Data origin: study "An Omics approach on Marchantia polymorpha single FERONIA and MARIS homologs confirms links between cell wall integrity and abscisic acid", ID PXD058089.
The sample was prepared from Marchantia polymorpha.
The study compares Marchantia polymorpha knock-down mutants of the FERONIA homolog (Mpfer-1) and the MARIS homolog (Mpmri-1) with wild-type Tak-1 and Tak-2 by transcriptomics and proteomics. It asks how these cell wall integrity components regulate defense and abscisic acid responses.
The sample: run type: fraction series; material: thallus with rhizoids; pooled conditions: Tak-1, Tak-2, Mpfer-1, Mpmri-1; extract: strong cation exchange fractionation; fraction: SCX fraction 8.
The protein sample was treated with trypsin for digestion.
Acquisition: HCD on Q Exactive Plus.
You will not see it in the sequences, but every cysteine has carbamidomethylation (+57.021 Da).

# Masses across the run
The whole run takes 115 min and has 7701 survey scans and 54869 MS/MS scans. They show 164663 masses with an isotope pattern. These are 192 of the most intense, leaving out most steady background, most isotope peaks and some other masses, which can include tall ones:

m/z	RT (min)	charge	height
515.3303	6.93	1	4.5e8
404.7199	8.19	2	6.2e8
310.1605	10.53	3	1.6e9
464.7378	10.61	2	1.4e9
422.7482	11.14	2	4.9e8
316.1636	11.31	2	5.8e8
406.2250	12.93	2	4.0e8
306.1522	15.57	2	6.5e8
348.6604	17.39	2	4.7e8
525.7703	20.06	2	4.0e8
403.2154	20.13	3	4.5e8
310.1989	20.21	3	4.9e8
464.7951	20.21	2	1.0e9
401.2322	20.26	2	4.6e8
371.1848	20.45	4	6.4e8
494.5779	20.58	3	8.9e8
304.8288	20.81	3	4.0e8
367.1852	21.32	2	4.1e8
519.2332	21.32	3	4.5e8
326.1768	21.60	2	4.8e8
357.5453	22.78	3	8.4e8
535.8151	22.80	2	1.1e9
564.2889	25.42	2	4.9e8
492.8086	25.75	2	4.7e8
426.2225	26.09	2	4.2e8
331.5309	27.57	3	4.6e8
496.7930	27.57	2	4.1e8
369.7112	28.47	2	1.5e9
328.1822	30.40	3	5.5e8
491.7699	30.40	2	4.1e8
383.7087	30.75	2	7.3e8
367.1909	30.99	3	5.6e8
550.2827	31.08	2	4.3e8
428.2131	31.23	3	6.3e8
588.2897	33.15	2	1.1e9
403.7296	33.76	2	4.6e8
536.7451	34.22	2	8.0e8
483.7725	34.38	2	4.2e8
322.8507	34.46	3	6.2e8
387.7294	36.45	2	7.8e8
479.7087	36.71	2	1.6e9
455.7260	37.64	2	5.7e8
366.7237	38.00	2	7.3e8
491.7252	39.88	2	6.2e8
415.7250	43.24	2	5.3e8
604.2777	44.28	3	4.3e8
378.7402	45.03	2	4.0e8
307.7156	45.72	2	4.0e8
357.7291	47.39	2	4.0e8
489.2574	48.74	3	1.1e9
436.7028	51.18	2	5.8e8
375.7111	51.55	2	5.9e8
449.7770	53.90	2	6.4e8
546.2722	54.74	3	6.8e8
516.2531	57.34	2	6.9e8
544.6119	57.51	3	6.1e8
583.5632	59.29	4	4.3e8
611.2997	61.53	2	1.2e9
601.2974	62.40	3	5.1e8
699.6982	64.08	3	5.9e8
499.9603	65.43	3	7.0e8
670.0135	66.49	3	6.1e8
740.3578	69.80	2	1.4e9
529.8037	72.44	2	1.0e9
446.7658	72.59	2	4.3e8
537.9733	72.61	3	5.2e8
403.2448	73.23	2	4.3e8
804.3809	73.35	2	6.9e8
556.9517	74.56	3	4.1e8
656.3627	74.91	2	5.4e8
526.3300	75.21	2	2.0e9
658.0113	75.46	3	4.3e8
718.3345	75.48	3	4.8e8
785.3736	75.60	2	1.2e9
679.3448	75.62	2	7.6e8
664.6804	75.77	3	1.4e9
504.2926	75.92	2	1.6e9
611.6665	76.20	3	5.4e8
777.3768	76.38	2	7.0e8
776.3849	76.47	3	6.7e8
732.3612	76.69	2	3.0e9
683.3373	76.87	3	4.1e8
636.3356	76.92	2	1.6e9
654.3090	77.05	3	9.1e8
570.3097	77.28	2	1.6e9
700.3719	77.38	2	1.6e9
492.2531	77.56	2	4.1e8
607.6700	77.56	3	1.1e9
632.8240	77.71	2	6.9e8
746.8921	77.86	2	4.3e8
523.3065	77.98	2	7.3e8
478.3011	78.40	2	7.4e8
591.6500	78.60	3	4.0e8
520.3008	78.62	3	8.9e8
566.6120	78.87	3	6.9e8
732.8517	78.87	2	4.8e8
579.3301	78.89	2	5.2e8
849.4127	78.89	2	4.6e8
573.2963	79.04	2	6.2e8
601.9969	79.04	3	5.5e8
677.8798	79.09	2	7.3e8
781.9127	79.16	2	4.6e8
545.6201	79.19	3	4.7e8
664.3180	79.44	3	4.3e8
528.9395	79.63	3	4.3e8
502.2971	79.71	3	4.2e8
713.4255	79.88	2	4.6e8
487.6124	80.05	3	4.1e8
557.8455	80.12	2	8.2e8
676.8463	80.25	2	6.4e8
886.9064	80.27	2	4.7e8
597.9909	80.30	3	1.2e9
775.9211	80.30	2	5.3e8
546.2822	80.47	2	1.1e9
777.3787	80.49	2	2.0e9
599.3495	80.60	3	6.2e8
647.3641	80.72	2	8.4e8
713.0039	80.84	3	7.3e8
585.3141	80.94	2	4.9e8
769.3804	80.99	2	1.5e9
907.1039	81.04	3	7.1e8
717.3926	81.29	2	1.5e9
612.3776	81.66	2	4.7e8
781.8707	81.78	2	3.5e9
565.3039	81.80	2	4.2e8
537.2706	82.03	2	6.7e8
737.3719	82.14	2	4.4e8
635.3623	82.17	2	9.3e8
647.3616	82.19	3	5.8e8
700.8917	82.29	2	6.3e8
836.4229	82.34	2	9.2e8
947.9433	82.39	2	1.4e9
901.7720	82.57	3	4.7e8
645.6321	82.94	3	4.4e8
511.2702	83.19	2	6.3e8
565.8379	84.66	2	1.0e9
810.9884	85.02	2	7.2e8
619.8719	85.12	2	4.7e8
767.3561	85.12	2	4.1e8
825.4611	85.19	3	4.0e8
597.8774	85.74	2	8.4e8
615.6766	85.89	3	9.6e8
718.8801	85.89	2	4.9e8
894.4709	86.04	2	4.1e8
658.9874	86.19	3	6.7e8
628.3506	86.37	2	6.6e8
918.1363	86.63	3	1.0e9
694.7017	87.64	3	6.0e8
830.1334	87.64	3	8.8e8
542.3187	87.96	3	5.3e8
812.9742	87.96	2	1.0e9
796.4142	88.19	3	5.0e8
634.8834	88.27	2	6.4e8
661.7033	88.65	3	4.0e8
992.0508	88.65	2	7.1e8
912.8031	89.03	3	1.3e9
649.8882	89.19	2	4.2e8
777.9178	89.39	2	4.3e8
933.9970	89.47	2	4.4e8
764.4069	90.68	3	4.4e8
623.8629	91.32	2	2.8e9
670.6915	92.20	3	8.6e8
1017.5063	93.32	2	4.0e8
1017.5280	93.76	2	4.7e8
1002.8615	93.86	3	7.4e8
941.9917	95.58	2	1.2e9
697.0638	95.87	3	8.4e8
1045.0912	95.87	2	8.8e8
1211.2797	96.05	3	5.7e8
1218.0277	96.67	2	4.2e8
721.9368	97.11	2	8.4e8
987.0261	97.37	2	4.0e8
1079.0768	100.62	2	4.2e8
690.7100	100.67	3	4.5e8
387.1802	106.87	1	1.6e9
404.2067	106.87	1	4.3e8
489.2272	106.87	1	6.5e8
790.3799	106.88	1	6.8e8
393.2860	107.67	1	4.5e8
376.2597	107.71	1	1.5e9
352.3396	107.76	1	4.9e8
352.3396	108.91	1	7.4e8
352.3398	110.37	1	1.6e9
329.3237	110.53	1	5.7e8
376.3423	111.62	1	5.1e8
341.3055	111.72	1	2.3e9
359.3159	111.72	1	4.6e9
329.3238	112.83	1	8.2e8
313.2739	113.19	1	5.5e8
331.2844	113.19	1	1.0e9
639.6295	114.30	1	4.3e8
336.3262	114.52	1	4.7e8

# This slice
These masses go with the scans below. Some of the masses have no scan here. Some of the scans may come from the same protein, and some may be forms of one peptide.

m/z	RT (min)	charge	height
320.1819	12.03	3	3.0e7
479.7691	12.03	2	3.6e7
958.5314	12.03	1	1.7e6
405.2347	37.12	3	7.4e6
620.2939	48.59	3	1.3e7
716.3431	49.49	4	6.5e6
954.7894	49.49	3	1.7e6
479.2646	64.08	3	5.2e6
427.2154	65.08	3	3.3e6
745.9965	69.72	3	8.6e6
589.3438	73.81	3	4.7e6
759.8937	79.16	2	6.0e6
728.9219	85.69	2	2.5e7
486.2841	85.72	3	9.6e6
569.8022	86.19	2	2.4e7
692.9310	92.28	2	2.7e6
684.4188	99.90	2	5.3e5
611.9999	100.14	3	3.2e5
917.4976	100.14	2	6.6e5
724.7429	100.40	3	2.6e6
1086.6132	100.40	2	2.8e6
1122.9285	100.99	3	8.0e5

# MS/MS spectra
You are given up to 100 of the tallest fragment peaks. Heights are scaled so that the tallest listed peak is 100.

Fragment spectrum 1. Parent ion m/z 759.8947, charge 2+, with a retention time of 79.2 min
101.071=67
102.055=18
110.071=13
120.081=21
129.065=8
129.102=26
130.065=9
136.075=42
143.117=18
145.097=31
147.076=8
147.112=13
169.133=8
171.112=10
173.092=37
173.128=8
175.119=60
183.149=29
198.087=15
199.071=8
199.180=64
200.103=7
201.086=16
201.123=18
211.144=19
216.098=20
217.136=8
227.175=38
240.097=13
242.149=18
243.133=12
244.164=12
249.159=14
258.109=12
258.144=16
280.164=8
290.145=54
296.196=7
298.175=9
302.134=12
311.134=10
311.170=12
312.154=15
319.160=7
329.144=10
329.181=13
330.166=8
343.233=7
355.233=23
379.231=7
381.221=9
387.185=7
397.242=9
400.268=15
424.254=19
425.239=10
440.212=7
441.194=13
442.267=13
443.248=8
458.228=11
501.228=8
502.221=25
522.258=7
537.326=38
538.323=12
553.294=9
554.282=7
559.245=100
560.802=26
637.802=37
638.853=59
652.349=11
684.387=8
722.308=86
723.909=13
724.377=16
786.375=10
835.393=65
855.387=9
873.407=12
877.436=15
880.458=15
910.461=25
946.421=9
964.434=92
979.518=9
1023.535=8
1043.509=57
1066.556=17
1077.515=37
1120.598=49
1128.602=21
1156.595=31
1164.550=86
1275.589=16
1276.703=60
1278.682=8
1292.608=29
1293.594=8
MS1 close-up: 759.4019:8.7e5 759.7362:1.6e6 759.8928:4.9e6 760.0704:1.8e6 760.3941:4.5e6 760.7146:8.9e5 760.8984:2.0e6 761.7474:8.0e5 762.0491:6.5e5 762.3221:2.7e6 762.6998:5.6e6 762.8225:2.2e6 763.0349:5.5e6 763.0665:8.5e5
Call: LLQSLELYGPDDR (prob. 99%)
From: W2 domain-containing protein (Mp_1g04800, A0AAF6ALK0)
Fragment annotation: Imm-Q (101.071), Imm-E (102.055), Imm-Y (136.075), internal SL-CO (173.128), y1 (175.119), internal QS-H2O (198.087), a2 (199.180), internal SL (201.123), internal QS (216.098), b2 (227.175), internal LQ (242.149), internal LE (243.133), y2 (290.145), internal LQS-H2O (311.170), internal SLE-H2O (312.154), internal LQS (329.181), internal SLE (330.166), b3 (355.233), b4-H2O (424.254), b4-NH3 (425.239), b4 (442.267), internal SLEL (443.248), y4 (502.221), b5-NH3 (538.323), y5 (559.245), y11-H2O++ (637.802), b6 (684.387), y6 (722.308), y7 (835.393), y8-H2O (946.421), y8 (964.434), y9 (1077.515), y10 (1164.550), y11-NH3 (1275.589), y11 (1292.608)
Likely co-fragmented peptide: RTAEQAESLGIPLSVLDDHPK (3+, m/z 759.40): y1 (147.112), y2 (244.164), y3 (381.221), b7 (786.375), b8 (873.407), y8 (910.461), b10 (1043.509), y10 (1120.598), b11 (1156.595)

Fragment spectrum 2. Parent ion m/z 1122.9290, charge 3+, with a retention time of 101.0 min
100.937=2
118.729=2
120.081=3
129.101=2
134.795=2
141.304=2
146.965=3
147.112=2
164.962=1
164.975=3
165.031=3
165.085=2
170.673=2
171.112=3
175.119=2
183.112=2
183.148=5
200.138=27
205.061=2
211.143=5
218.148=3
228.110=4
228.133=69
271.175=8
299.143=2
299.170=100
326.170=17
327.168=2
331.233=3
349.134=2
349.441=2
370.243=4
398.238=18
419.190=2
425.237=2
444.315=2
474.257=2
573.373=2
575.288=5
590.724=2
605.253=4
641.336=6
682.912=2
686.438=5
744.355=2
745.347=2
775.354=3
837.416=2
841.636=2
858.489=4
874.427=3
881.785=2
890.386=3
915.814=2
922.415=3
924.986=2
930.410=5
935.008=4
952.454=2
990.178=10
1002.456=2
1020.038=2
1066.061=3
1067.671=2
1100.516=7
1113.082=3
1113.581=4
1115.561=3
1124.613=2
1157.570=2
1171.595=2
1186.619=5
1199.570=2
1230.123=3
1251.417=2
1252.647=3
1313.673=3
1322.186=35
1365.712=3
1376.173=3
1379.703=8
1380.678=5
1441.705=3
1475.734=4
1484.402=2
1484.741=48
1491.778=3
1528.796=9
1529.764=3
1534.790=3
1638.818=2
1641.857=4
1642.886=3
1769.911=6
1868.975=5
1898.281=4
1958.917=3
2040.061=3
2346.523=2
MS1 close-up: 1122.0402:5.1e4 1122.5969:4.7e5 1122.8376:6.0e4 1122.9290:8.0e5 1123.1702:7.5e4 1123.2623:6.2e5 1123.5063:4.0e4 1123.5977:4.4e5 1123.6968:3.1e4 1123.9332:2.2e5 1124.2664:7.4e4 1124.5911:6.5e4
Call: NIAVPLDPSSFADAVVQIYLEHQGDLELIAK via the M+1 peak (prob. 99%)
From: W2 domain-containing protein (Mp_1g04800, A0AAF6ALK0)
Fragment annotation: Imm-F (120.081), y1-H2O (129.101), y1 (147.112), internal AV (171.112), internal PL-CO (183.148), a2 (200.138), internal PL (211.143), y2 (218.148), b2 (228.133), a3 (271.175), b3 (299.170), internal PLD (326.170), y3 (331.233), a4 (370.243), b4 (398.238), internal PSSF (419.190), internal VPLD (425.237), y4 (444.315), internal PSSFAD (605.253), y6 (686.438), y8 (858.489), y16++ (935.008), y18++ (1020.038), y20++ (1113.082), y20++ M+1 (1113.581), y21++ (1186.619), y22++ (1230.123), y11 (1252.647), y24-NH3++ (1313.673), y24++ (1322.186), y12 (1365.712), y25++ (1379.703), b14-H2O (1380.678), y27-H2O++ (1475.734), y27++ (1484.741), y13 (1528.796), y14 (1641.857), y15 (1769.911), y16 (1868.975)

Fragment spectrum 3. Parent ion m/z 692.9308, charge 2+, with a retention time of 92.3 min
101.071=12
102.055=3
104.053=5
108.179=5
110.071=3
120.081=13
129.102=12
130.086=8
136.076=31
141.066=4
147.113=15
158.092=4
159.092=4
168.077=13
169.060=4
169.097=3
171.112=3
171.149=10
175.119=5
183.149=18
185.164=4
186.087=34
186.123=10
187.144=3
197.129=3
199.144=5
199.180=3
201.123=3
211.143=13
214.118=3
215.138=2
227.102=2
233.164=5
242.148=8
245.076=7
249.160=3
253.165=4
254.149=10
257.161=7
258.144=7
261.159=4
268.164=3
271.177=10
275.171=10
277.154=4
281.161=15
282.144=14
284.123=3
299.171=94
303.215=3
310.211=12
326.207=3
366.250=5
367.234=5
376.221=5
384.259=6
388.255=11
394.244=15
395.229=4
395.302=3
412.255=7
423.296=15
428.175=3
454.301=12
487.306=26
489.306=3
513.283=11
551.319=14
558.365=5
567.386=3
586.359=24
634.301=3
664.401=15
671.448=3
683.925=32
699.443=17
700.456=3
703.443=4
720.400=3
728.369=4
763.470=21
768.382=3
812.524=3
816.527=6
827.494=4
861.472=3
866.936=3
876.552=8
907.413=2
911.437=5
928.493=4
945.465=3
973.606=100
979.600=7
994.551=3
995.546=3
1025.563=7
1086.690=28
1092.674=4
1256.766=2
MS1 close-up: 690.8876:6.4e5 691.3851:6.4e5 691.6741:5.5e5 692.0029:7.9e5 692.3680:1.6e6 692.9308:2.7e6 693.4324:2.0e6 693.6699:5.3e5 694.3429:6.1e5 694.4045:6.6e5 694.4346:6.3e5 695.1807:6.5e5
Call: QGILPIVLYIQK (prob. 99%)
From: W2 domain-containing protein (Mp_1g04800, A0AAF6ALK0)
Fragment annotation: a1 (101.071), y1-H2O (129.102), y1-NH3 (130.086), Imm-Y (136.076), y1 (147.113), a2 (158.092), b2-H2O (168.077), b2-NH3 (169.060), internal GI (171.112), internal LP-CO (183.149), b2 (186.087), internal LP (211.143), internal IQ (242.148), internal LY-CO (249.160), y2-H2O (257.161), y2-NH3 (258.144), a3 (271.177), y2 (275.171), internal LY (277.154), b3-H2O (281.161), b3-NH3 (282.144), b3 (299.171), internal PIV (310.211), internal VLY (376.221), a4 (384.259), y3 (388.255), b4-H2O (394.244), b4-NH3 (395.229), b4 (412.255), internal LPIV (423.296), y8++ (487.306), internal IVLY (489.306), y4 (551.319), internal PIVLY (586.359), y5 (664.401), prec-H2O++ (683.925), internal PIVLYI (699.443), b7-H2O (703.443), y6 (763.470), b8-H2O (816.527), y7 (876.552), y8 (973.606), b9-H2O (979.600), y9 (1086.690), b10-H2O (1092.674)

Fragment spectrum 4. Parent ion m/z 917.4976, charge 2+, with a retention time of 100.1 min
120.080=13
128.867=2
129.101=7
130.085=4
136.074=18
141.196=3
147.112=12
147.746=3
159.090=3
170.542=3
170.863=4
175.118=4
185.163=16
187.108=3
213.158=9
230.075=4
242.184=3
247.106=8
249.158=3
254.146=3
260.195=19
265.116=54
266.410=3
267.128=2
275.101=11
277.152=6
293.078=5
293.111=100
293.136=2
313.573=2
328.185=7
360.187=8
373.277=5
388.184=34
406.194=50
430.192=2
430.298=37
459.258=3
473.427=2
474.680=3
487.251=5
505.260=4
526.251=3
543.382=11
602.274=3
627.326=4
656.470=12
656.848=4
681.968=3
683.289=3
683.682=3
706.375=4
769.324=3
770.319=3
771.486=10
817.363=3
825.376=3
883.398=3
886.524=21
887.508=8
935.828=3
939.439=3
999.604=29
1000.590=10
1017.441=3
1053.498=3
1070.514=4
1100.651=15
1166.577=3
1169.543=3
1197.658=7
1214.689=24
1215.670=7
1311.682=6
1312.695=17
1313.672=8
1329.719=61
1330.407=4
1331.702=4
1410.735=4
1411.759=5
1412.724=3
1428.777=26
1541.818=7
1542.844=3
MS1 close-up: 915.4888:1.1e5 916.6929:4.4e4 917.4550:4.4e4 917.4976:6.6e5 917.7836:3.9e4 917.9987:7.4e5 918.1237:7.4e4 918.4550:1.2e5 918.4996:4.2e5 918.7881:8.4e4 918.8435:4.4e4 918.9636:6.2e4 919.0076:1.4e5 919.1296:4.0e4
Call: EYLVDNTLDDLIGLLK (prob. 99%)
From: W2 domain-containing protein (Mp_1g04800, A0AAF6ALK0)
Fragment annotation: y1-H2O (129.101), y1-NH3 (130.085), Imm-Y (136.074), y1 (147.112), internal LV-CO (185.163), internal LV (213.158), internal DN (230.075), y2-H2O (242.184), internal YL-CO (249.158), y2 (260.195), a2 (265.116), b2-H2O (275.101), internal YL (277.152), b2 (293.111), internal LVD (328.185), y3 (373.277), b3-H2O (388.184), b3 (406.194), internal VDNT (430.192), y4 (430.298), b4-H2O (487.251), b4 (505.260), y5 (543.382), b5-H2O (602.274), y6 (656.470), y12-NH3++ (656.848), y13-NH3++ (706.375), y7 (771.486), b7-H2O (817.363), y8 (886.524), y9 (999.604), y10 (1100.651), y11-NH3 (1197.658), y11 (1214.689), y12-NH3 (1312.695), y12 (1329.719), y13-NH3 (1411.759), y13 (1428.777)

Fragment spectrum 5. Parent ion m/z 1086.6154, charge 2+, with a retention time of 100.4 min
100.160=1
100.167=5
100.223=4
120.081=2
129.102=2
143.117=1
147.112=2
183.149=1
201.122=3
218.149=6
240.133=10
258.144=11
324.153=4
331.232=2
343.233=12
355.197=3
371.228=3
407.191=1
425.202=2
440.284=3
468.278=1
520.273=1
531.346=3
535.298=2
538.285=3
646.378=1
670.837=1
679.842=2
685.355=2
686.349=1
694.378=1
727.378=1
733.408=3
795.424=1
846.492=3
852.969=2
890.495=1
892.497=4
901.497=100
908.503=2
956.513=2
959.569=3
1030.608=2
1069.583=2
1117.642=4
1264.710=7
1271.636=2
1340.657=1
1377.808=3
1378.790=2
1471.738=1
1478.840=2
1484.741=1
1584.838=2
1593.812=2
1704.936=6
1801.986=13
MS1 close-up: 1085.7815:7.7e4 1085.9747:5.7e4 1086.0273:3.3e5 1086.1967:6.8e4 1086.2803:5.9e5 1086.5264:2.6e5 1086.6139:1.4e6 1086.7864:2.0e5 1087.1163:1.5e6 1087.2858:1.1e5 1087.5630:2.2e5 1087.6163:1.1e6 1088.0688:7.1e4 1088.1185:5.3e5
Call: LSGLPPETIFSALLSDSLIAK (prob. 99%)
From: W2 domain-containing protein (Mp_1g04800, A0AAF6ALK0)
Fragment annotation: Imm-F (120.081), y1-H2O (129.102), y1 (147.112), b2 (201.122), y2 (218.149), b3-H2O (240.133), b3 (258.144), internal PPE (324.153), y3 (331.232), a4 (343.233), internal SGLP (355.197), b4 (371.228), internal PPET (425.202), a5 (440.284), b5 (468.278), y5 (531.346), internal PPETI (538.285), y6 (646.378), internal PPETIF (685.355), b7 (694.378), y7 (733.408), b8 (795.424), y8 (846.492), y16++ (852.969), b9-H2O (890.495), y17-H2O++ (892.497), y17++ (901.497), b9 (908.503), y9 (959.569), y10 (1030.608), y11 (1117.642), y12 (1264.710), y13 (1377.808), y14 (1478.840), y16 (1704.936), y17 (1801.986)

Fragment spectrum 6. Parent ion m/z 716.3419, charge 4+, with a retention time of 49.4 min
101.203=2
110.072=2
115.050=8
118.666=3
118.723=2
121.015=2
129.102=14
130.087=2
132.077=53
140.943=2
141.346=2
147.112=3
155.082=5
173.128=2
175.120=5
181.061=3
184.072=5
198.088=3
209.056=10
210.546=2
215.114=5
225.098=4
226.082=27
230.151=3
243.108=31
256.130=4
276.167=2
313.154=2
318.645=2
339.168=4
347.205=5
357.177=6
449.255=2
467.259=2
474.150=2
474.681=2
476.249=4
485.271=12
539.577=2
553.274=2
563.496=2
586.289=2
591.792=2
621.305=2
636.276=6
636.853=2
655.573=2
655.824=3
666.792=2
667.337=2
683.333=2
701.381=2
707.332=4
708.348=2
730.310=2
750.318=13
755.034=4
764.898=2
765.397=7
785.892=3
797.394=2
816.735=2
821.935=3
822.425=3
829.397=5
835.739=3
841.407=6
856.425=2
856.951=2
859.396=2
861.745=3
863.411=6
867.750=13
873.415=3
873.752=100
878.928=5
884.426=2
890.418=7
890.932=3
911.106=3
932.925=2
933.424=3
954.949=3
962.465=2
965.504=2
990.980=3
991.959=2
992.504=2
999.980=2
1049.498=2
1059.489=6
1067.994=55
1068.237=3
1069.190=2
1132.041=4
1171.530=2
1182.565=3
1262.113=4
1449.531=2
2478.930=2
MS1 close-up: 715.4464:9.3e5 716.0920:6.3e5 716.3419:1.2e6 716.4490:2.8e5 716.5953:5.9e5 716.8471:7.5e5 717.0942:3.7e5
Call: NQPGTTKPEEGERQPYSVLNCEATR via the M+1 peak (prob. 99%)
From: W2 domain-containing protein (Mp_1g04800, A0AAF6ALK0)
Fragment annotation: internal PG (155.082), y1 (175.120), a2 (215.114), b2-H2O (225.098), b2-NH3 (226.082), internal TK (230.151), b2 (243.108), internal PGT (256.130), y2 (276.167), y5++ (318.645), y3 (347.205), internal PGTT (357.177), y4 (476.249), internal PGTTK (485.271), y5 (636.276), y6 (750.318), y19+++ (755.034), y13++ (797.394), y22+++ (841.407), y7 (863.411), y23+++ (873.752), y15++ (890.418), y16++ (954.949), y8 (962.465), b18-H2O++ (990.980), b18++ (999.980), y9 (1049.498), y18-NH3++ (1059.489), y18++ (1067.994), y19++ (1132.041), y20++ (1182.565)

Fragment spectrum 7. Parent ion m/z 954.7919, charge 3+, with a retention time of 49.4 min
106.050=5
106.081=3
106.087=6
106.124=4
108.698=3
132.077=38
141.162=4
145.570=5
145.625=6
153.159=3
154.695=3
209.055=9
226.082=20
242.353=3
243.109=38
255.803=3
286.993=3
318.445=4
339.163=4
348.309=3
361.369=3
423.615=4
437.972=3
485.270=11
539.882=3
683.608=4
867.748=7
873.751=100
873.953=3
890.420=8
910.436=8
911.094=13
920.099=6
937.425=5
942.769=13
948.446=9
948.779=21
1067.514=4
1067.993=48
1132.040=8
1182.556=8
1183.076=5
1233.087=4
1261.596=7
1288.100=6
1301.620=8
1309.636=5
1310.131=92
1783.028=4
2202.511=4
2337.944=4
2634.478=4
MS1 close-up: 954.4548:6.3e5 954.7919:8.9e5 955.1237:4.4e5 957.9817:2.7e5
Call: NQPGTTKPEEGERQPYSVLNCEATR via the M+1 peak (prob. 90%)
From: W2 domain-containing protein (Mp_1g04800, A0AAF6ALK0)
Fragment annotation: b2-NH3 (226.082), b2 (243.109), internal PGTTK (485.270), y23+++ (873.751), y15++ (890.420), prec-H2O+++ (948.446), prec-NH3+++ (948.779), y18++ (1067.993), y19++ (1132.040), y20++ (1182.556), y21++ (1233.087), y22++ (1261.596), y23-NH3++ (1301.620), y23++ (1310.131)

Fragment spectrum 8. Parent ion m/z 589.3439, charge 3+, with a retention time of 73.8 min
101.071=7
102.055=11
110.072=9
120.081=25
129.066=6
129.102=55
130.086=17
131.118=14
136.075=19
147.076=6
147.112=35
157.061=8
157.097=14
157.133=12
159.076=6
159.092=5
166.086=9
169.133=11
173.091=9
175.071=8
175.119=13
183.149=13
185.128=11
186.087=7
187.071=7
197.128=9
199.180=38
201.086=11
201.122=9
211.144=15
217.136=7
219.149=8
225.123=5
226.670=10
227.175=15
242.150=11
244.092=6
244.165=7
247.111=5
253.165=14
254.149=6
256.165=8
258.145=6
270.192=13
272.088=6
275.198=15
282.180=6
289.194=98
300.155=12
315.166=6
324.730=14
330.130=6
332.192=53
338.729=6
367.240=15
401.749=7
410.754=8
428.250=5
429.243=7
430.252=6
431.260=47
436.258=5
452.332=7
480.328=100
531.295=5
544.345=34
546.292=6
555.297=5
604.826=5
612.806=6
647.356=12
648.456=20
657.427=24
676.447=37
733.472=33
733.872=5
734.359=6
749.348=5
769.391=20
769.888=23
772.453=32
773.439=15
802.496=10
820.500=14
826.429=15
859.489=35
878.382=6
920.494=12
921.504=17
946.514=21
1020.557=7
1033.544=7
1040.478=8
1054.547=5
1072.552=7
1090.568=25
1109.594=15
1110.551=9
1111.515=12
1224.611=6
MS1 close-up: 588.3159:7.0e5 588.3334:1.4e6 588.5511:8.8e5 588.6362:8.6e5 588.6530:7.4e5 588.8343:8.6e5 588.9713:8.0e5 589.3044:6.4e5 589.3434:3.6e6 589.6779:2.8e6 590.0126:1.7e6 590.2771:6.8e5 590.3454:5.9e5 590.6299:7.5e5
Call: LRPLPVGSSSDLLVGQK (prob. 99%)
From: PDZ domain-containing protein (AXG93_4280s1190, A0A176WLN3)
Fragment annotation: Imm-Q (101.071), y1-H2O (129.102), y1-NH3 (130.086), internal SS-CO (147.076), y1 (147.112), internal SS-H2O (157.061), internal VG (157.097), internal PV-CO (169.133), internal SS (175.071), b3-H2O++ (175.119), internal PL-CO (183.149), internal GQ (186.087), internal PV (197.128), internal LL-CO (199.180), internal PL (211.144), internal LL (227.175), b2-NH3 (253.165), internal PVG (254.149), y2-NH3 (258.145), b2 (270.192), b5++ (289.194), y3-NH3 (315.166), y3 (332.192), b6++ (338.729), b3 (367.240), b8-H2O++ (401.749), b8++ (410.754), y8++ (430.252), y4 (431.260), a4 (452.332), b4 (480.328), y5 (544.345), b11-H2O++ (546.292), b11++ (555.297), a6 (648.456), y6 (657.427), b6 (676.447), b7 (733.472), y7 (772.453), b8-H2O (802.496), b8 (820.500), y8 (859.489), y9 (946.514), y10 (1033.544), y11-H2O (1072.552), y11 (1090.568), b11 (1109.594)

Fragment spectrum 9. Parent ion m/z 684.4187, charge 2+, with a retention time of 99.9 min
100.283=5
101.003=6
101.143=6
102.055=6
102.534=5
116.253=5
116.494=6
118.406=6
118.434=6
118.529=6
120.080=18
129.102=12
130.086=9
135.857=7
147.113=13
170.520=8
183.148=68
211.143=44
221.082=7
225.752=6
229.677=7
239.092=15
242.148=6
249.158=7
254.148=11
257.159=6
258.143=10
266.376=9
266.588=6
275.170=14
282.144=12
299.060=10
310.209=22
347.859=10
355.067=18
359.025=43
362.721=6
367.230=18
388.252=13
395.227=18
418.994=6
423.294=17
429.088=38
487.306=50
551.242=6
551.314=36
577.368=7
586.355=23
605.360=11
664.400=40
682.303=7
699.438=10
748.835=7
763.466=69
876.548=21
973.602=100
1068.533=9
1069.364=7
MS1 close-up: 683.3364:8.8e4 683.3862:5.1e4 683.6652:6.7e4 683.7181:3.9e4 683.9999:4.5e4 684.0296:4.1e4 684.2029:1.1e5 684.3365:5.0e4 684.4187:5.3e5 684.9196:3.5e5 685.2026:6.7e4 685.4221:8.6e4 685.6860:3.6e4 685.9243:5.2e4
Against scan 3, the neutral mass is about 17.02 Da lighter. Shared peaks include that scan's y2, y3, y4, y5, y6, y7, y8 and y8++. Moved by the same mass: scan 3's b3 to 282.144, b4 to 395.227.
Call: (-17.03)-QGILPIVLYIQK (prob. 99%)
From: W2 domain-containing protein (Mp_1g04800, A0AAF6ALK0)
Fragment annotation: y1-H2O (129.102), y1-NH3 (130.086), y1 (147.113), internal LP-CO (183.148), internal LP (211.143), internal IQ (242.148), a3 (254.148), y2-H2O (257.159), y2-NH3 (258.143), y2 (275.170), b3 (282.144), internal PIV (310.209), a4 (367.230), y3 (388.252), b4 (395.227), internal LPIV (423.294), y8++ (487.306), y4 (551.314), a6 (577.368), internal PIVLY (586.355), b6 (605.360), y5 (664.400), internal PIVLYI (699.438), y6 (763.466), y7 (876.548), y8 (973.602)

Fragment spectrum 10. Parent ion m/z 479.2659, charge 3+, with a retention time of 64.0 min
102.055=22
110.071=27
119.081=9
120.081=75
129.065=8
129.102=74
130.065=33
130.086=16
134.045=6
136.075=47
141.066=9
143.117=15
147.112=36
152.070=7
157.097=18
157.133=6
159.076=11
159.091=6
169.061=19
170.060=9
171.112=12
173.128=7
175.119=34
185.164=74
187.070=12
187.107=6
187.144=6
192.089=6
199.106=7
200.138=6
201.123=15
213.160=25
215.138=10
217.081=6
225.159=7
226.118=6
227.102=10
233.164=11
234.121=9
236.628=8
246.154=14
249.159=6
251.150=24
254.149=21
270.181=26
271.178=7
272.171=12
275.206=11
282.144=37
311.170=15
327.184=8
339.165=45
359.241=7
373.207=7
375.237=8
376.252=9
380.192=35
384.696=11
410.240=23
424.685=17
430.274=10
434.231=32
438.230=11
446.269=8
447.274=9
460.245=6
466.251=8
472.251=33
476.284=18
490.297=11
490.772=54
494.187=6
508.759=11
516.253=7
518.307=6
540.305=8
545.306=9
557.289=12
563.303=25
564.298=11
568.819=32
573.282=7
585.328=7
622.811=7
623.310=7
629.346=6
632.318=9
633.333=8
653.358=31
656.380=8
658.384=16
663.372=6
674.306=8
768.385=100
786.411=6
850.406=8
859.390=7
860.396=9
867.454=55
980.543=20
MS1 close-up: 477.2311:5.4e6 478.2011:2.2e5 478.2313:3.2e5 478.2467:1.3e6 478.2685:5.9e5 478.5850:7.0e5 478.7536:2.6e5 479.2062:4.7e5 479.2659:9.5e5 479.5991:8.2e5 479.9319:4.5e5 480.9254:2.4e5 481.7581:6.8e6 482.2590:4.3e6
Call: EGLGVLVDYNTKK (prob. 99%)
From: W2 domain-containing protein (Mp_1g04800, A0AAF6ALK0)
Fragment annotation: a1 (102.055), y1-H2O (129.102), y1-NH3 (130.086), Imm-Y (136.075), y1 (147.112), a2 (159.076), b2-H2O (169.061), b2 (187.070), internal LGV (270.181), y2 (275.206), b3-H2O (282.144), y5++ (327.184), b4-H2O (339.165), y3 (376.252), y6++ (384.696), y7++ (434.231), b5-H2O (438.230), y4 (490.297), y8++ (490.772), internal DYNT (494.187), y9++ (540.305), y10++ (568.819), y5 (653.358), y6 (768.385), y7 (867.454), y8 (980.543)

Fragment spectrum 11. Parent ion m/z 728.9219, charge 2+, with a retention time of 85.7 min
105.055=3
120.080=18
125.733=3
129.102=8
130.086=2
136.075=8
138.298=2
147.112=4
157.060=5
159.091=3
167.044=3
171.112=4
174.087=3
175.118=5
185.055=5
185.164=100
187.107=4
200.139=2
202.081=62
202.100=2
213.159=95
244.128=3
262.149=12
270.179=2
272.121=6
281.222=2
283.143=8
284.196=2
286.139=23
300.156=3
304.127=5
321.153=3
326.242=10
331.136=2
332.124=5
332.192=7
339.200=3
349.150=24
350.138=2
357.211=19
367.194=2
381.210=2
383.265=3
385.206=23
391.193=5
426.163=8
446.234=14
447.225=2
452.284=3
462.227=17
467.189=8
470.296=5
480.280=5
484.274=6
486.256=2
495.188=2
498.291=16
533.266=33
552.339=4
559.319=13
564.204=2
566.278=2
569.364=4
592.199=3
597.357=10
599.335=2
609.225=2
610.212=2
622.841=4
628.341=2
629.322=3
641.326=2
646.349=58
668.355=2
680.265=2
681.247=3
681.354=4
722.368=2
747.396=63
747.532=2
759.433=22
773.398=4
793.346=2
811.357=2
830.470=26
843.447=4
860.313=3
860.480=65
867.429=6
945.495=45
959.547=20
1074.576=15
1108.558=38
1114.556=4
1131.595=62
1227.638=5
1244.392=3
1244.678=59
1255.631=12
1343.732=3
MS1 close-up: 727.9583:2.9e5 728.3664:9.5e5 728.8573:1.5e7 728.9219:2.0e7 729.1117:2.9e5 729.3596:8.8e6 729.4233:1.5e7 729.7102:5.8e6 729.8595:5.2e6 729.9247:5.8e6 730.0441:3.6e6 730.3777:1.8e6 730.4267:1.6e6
Call: LVLGDVITSLNGQK (prob. 99%)
From: PDZ domain-containing protein (AXG93_4280s1190, A0A176WLN3)
Fragment annotation: y1-H2O (129.102), y1-NH3 (130.086), y1 (147.112), internal LG (171.112), a2 (185.164), b2 (213.159), internal VLG (270.179), internal GDV (272.121), internal LGD (286.139), b3 (326.242), y3 (332.192), b4 (383.265), internal VLGD (385.206), y4 (446.234), a5 (470.296), y9++ (480.280), b5 (498.291), y5 (559.319), a6 (569.364), b6 (597.357), y12++ (622.841), y6-H2O (628.341), y6-NH3 (629.322), y6 (646.349), y7 (747.396), y8-NH3 (843.447), y8 (860.480), y9 (959.547), y10 (1074.576), y11 (1131.595), y12 (1244.678)
Likely co-fragmented peptide: SNFYDALLAAESR (2+, m/z 728.86): y1 (175.118), b2 (202.081), y2 (262.149), b3 (349.150), y3 (391.193), y4 (462.227), y5 (533.266), y7 (759.433), b7 (811.357), y8 (830.470), y9 (945.495), y10 (1108.558), y11 (1255.631)

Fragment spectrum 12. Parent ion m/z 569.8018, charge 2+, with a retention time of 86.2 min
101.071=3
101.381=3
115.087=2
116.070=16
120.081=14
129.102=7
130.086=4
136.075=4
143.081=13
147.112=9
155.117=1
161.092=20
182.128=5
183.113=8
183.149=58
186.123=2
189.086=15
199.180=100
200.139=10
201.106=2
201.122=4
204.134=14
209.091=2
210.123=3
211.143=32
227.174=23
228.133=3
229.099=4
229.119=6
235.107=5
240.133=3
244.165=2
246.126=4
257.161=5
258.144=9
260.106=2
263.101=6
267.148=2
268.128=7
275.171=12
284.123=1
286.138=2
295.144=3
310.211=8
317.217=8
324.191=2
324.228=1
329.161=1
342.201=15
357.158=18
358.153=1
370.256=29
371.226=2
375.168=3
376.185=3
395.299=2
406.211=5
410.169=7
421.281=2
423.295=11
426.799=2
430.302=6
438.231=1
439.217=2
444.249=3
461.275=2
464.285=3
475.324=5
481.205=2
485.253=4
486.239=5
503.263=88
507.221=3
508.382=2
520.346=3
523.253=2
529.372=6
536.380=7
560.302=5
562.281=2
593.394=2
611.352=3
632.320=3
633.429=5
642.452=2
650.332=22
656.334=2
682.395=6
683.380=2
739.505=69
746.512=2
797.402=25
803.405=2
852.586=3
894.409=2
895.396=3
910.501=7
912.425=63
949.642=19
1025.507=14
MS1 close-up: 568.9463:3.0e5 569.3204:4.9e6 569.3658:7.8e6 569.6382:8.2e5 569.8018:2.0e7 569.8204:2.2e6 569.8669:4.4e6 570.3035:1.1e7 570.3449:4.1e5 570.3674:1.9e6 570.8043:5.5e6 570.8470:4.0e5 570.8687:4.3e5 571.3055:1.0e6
Call: LLDFFPMQK (prob. 99%)
From: W2 domain-containing protein (Mp_1g04800, A0AAF6ALK0)
Fragment annotation: Imm-Q (101.071), Imm-F (120.081), y1-H2O (129.102), y1-NH3 (130.086), y1 (147.112), a2 (199.180), internal PM-CO (201.106), internal LD-CO (201.122), b2 (227.174), internal PM (229.099), internal LD (229.119), internal DF-CO (235.107), y2-H2O (257.161), y2-NH3 (258.144), internal MQ (260.106), internal DF (263.101), internal FF-CO (267.148), y2 (275.171), internal FF (295.144), b3-H2O (324.191), b3 (342.201), internal PMQ (357.158), internal LDF (376.185), y3 (406.211), internal DFF (410.169), y4-H2O (485.253), y4-NH3 (486.239), y4 (503.263), internal DFFP (507.221), internal LDFF (523.253), y5 (650.332), y6 (797.402), y7-H2O (894.409), y7-NH3 (895.396), y7 (912.425), y8 (1025.507)
Likely co-fragmented peptide: STPLPIVLLGK (2+, m/z 569.37): b2 (189.086), y2 (204.134), b3 (286.138), y3 (317.217), y4 (430.302), y5 (529.372), y6 (642.452), y7 (739.505), y8 (852.586), y9 (949.642)

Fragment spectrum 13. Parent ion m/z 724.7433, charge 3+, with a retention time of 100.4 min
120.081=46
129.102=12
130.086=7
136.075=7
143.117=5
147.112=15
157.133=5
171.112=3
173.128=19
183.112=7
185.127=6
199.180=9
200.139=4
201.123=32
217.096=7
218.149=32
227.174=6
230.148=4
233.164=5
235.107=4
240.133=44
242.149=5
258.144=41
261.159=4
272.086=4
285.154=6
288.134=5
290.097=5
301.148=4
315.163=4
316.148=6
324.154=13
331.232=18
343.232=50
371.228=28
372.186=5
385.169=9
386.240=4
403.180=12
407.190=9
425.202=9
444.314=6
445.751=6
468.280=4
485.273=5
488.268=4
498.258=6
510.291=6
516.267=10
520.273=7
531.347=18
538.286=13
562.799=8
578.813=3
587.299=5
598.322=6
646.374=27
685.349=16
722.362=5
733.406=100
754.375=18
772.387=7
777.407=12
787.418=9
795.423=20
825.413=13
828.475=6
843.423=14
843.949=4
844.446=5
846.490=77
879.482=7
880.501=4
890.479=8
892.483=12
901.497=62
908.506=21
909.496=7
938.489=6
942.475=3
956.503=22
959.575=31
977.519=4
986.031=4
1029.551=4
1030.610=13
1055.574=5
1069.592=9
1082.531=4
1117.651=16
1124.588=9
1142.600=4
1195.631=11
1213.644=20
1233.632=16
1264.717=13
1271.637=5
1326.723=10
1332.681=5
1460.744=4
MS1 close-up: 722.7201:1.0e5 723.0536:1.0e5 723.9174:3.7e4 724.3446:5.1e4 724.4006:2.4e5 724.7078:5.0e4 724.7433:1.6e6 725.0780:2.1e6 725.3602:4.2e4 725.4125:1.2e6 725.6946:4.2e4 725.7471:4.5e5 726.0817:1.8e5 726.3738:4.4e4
The same neutral mass as scan 5, at another charge and at about the same time. Shared peaks include that scan's y6, y7, y8, y9, y10, y11, y12 and y17++.
Call: LSGLPPETIFSALLSDSLIAK (prob. 99%)
From: W2 domain-containing protein (Mp_1g04800, A0AAF6ALK0)
Fragment annotation: Imm-F (120.081), y1-H2O (129.102), y1-NH3 (130.086), internal GL-CO (143.117), y1 (147.112), internal AL-CO (157.133), internal GL (171.112), a2 (173.128), b2-H2O (183.112), internal AL (185.127), internal LL-CO (199.180), y2-H2O (200.139), b2 (201.123), internal FS-H2O (217.096), y2 (218.149), internal LL (227.174), a3 (230.148), internal IF-CO (233.164), internal FS (235.107), b3-H2O (240.133), b3 (258.144), internal IF (261.159), internal SDS-H2O (272.086), internal SDS (290.097), internal LSD (316.148), internal PPE (324.154), y3 (331.232), a4 (343.232), b4 (371.228), internal LSDS (403.180), internal PPET (425.202), y4 (444.314), b5 (468.280), y5 (531.347), internal PPETI (538.286), y6 (646.374), internal PPETIF (685.349), y7 (733.406), b8-H2O (777.407), b8 (795.423), y8-H2O (828.475), y8 (846.490), y17++ (901.497), b9 (908.506), y9 (959.575), y10 (1030.610), b10 (1055.574), y11 (1117.651), b11-H2O (1124.588), b11 (1142.600), b12-H2O (1195.631), b12 (1213.644), y12 (1264.717), b13 (1326.723)
Likely co-fragmented peptide: LSGGVAIIQVGAQTETELKEK (3+, m/z 724.40): b4 (315.163), b6 (485.273), y11 (1233.632), y13 (1460.744)

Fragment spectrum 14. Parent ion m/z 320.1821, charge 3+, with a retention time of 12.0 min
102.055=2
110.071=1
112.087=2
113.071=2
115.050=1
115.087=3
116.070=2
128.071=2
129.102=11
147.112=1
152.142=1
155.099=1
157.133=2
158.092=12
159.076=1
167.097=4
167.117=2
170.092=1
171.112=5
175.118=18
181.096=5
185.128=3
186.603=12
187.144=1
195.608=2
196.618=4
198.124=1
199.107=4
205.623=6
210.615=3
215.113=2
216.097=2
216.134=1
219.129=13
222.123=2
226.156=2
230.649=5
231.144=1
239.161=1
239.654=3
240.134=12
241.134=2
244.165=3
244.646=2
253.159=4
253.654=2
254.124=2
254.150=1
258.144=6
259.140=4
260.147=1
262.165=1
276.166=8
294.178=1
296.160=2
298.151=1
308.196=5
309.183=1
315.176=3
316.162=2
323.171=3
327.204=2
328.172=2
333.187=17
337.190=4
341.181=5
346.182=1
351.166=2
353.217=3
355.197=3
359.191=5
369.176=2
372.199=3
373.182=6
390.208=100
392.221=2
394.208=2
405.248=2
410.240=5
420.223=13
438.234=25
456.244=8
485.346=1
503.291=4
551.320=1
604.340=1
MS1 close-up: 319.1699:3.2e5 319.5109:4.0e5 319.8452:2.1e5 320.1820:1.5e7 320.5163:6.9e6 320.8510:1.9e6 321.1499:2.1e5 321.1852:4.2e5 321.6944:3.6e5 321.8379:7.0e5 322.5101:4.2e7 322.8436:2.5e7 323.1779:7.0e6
Call: EKPTLGGTR (prob. 99%)
From: W2 domain-containing protein (Mp_1g04800, A0AAF6ALK0)
Fragment annotation: a1 (102.055), Imm-R-NH3 (112.087), internal GG (115.050), y1-NH3 (158.092), internal GT (159.076), y3++ (167.097), internal LG (171.112), y1 (175.118), internal PT-H2O (181.096), y4-H2O++ (186.603), y4++ (195.608), internal PT (199.107), internal GGT (216.097), internal KP (226.156), b2-H2O (240.134), b2 (258.144), y2-NH3 (259.140), y2 (276.166), y3-H2O (315.176), y3-NH3 (316.162), a3 (327.204), y3 (333.187), b3-H2O (337.190), b3 (355.197), y4-H2O (372.199), y4-NH3 (373.182), y4 (390.208), b4-H2O (438.234), b4 (456.244), y5 (503.291), b5-H2O (551.320), y6 (604.340)

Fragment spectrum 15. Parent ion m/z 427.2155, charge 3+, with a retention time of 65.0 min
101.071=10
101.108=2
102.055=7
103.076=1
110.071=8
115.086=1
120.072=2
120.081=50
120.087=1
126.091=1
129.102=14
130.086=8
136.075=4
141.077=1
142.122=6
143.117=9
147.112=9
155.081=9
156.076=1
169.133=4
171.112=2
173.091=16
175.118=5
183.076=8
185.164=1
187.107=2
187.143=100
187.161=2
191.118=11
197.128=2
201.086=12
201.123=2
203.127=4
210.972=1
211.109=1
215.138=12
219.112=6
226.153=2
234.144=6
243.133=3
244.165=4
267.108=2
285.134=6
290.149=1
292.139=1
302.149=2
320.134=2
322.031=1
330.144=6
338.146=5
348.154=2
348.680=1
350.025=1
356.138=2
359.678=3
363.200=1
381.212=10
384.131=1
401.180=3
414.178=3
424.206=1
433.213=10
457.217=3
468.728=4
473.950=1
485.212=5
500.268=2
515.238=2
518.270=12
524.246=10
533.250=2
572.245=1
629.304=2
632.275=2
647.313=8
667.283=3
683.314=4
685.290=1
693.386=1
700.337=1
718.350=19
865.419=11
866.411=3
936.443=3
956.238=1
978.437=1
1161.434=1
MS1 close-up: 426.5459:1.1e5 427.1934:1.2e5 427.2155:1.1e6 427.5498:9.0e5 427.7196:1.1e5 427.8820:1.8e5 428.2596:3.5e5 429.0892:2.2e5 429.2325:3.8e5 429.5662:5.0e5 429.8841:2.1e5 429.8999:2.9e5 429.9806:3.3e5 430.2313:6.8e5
Call: TIEAFAEHFSK (prob. 99%)
From: W2 domain-containing protein (Mp_1g04800, A0AAF6ALK0)
Fragment annotation: Imm-K (101.108), Imm-E (102.055), Imm-H (110.071), Imm-F (120.081), y1-H2O (129.102), y1-NH3 (130.086), y1 (147.112), internal EA-CO (173.091), internal EA-H2O (183.076), a2 (187.143), internal AF-CO (191.118), b2-H2O (197.128), internal EA (201.086), b2 (215.138), internal AF (219.112), y2 (234.144), internal IE (243.133), internal EH (267.108), internal HF (285.134), internal AFA (290.149), internal AEH-H2O (320.134), internal EAF-H2O (330.144), internal AEH (338.146), internal EAF (348.154), y6++ (359.678), y3-H2O (363.200), y3 (381.212), internal EHF (414.178), y7-H2O++ (424.206), y7++ (433.213), y8++ (468.728), internal FAEH (485.212), y4 (518.270), y9-H2O++ (524.246), y9++ (533.250), y5-H2O (629.304), y5 (647.313), y6-H2O (700.337), y6 (718.350), y7 (865.419)

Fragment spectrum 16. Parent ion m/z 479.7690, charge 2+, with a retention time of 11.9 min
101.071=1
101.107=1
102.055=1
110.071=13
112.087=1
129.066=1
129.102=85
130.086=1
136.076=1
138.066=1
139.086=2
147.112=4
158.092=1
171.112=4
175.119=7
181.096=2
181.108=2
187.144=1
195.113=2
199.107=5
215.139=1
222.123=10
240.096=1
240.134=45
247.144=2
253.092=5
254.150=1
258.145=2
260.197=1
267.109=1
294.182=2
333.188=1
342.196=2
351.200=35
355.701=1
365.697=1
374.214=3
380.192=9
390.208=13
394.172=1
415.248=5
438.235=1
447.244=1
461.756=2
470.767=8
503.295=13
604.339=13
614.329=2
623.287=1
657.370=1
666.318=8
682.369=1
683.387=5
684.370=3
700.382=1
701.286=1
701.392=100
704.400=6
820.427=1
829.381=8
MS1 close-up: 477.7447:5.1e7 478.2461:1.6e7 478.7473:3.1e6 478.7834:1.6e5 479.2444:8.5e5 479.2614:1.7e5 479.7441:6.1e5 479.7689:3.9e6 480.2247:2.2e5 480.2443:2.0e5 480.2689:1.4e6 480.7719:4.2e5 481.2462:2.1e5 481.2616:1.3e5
The same neutral mass as scan 14, in a different charge state and at about the same time. Recurring here: scan 14's b2, y1, y3, y4, y5 and y6.
Call: EKPTLGGTR (prob. 99%)
From: W2 domain-containing protein (Mp_1g04800, A0AAF6ALK0)
Fragment annotation: Imm-K (101.107), a1 (102.055), Imm-R-NH3 (112.087), y1-NH3 (158.092), internal LG (171.112), y1 (175.119), internal PT-H2O (181.096), internal TL-CO (187.144), internal PT (199.107), internal TL (215.139), b2-H2O (240.134), b2 (258.145), y3 (333.188), y7++ (351.200), y4 (390.208), y8++ (415.248), b4-H2O (438.235), prec-H2O++ (470.767), y5 (503.295), y6 (604.339), y7-H2O (683.387), y7-NH3 (684.370), y7 (701.392)

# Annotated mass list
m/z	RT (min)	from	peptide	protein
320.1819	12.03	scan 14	EKPTLGGTR	W2 domain-containing protein (A0AAF6ALK0)
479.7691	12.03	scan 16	EKPTLGGTR	W2 domain-containing protein (A0AAF6ALK0)
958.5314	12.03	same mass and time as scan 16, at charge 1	EKPTLGGTR	W2 domain-containing protein (A0AAF6ALK0)
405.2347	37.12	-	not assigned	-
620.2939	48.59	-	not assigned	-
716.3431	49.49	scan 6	NQPGTTKPEEGERQPYSVLNCEATR via the M+1 peak	W2 domain-containing protein (A0AAF6ALK0)
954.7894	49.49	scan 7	NQPGTTKPEEGERQPYSVLNCEATR via the M+1 peak	W2 domain-containing protein (A0AAF6ALK0)
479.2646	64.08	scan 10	EGLGVLVDYNTKK	W2 domain-containing protein (A0AAF6ALK0)
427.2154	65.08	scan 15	TIEAFAEHFSK	W2 domain-containing protein (A0AAF6ALK0)
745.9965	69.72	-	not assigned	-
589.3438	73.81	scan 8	LRPLPVGSSSDLLVGQK	PDZ domain-containing protein (A0A176WLN3)
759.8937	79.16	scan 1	LLQSLELYGPDDR	W2 domain-containing protein (A0AAF6ALK0)
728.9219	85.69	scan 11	LVLGDVITSLNGQK	PDZ domain-containing protein (A0A176WLN3)
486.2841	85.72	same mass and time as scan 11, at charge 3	LVLGDVITSLNGQK	PDZ domain-containing protein (A0A176WLN3)
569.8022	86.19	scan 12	LLDFFPMQK	W2 domain-containing protein (A0AAF6ALK0)
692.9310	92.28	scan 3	QGILPIVLYIQK	W2 domain-containing protein (A0AAF6ALK0)
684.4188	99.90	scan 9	(-17.03)-QGILPIVLYIQK	W2 domain-containing protein (A0AAF6ALK0)
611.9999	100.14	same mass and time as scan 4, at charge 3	EYLVDNTLDDLIGLLK	W2 domain-containing protein (A0AAF6ALK0)
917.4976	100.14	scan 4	EYLVDNTLDDLIGLLK	W2 domain-containing protein (A0AAF6ALK0)
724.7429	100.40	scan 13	LSGLPPETIFSALLSDSLIAK	W2 domain-containing protein (A0AAF6ALK0)
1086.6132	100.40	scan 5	LSGLPPETIFSALLSDSLIAK	W2 domain-containing protein (A0AAF6ALK0)
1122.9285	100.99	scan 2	NIAVPLDPSSFADAVVQIYLEHQGDLELIAK via the M+1 peak	W2 domain-containing protein (A0AAF6ALK0)

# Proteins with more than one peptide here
- Scans 1, 2, 3, 4, 5, 6, 7, 9, 10, 12, 13, 14, 15 and 16: 10 peptides of W2 domain-containing protein (Mp_1g04800, A0AAF6ALK0). These scans cover residues 5-13, 20-50, 76-112, 131-143, 158-178, 191-206, 214-222 and 224-247 of its 411 residues.
- Scans 8 and 11: 2 peptides of PDZ domain-containing protein (AXG93_4280s1190, A0A176WLN3). These scans cover residues 357-373 and 523-536 of its 577 residues.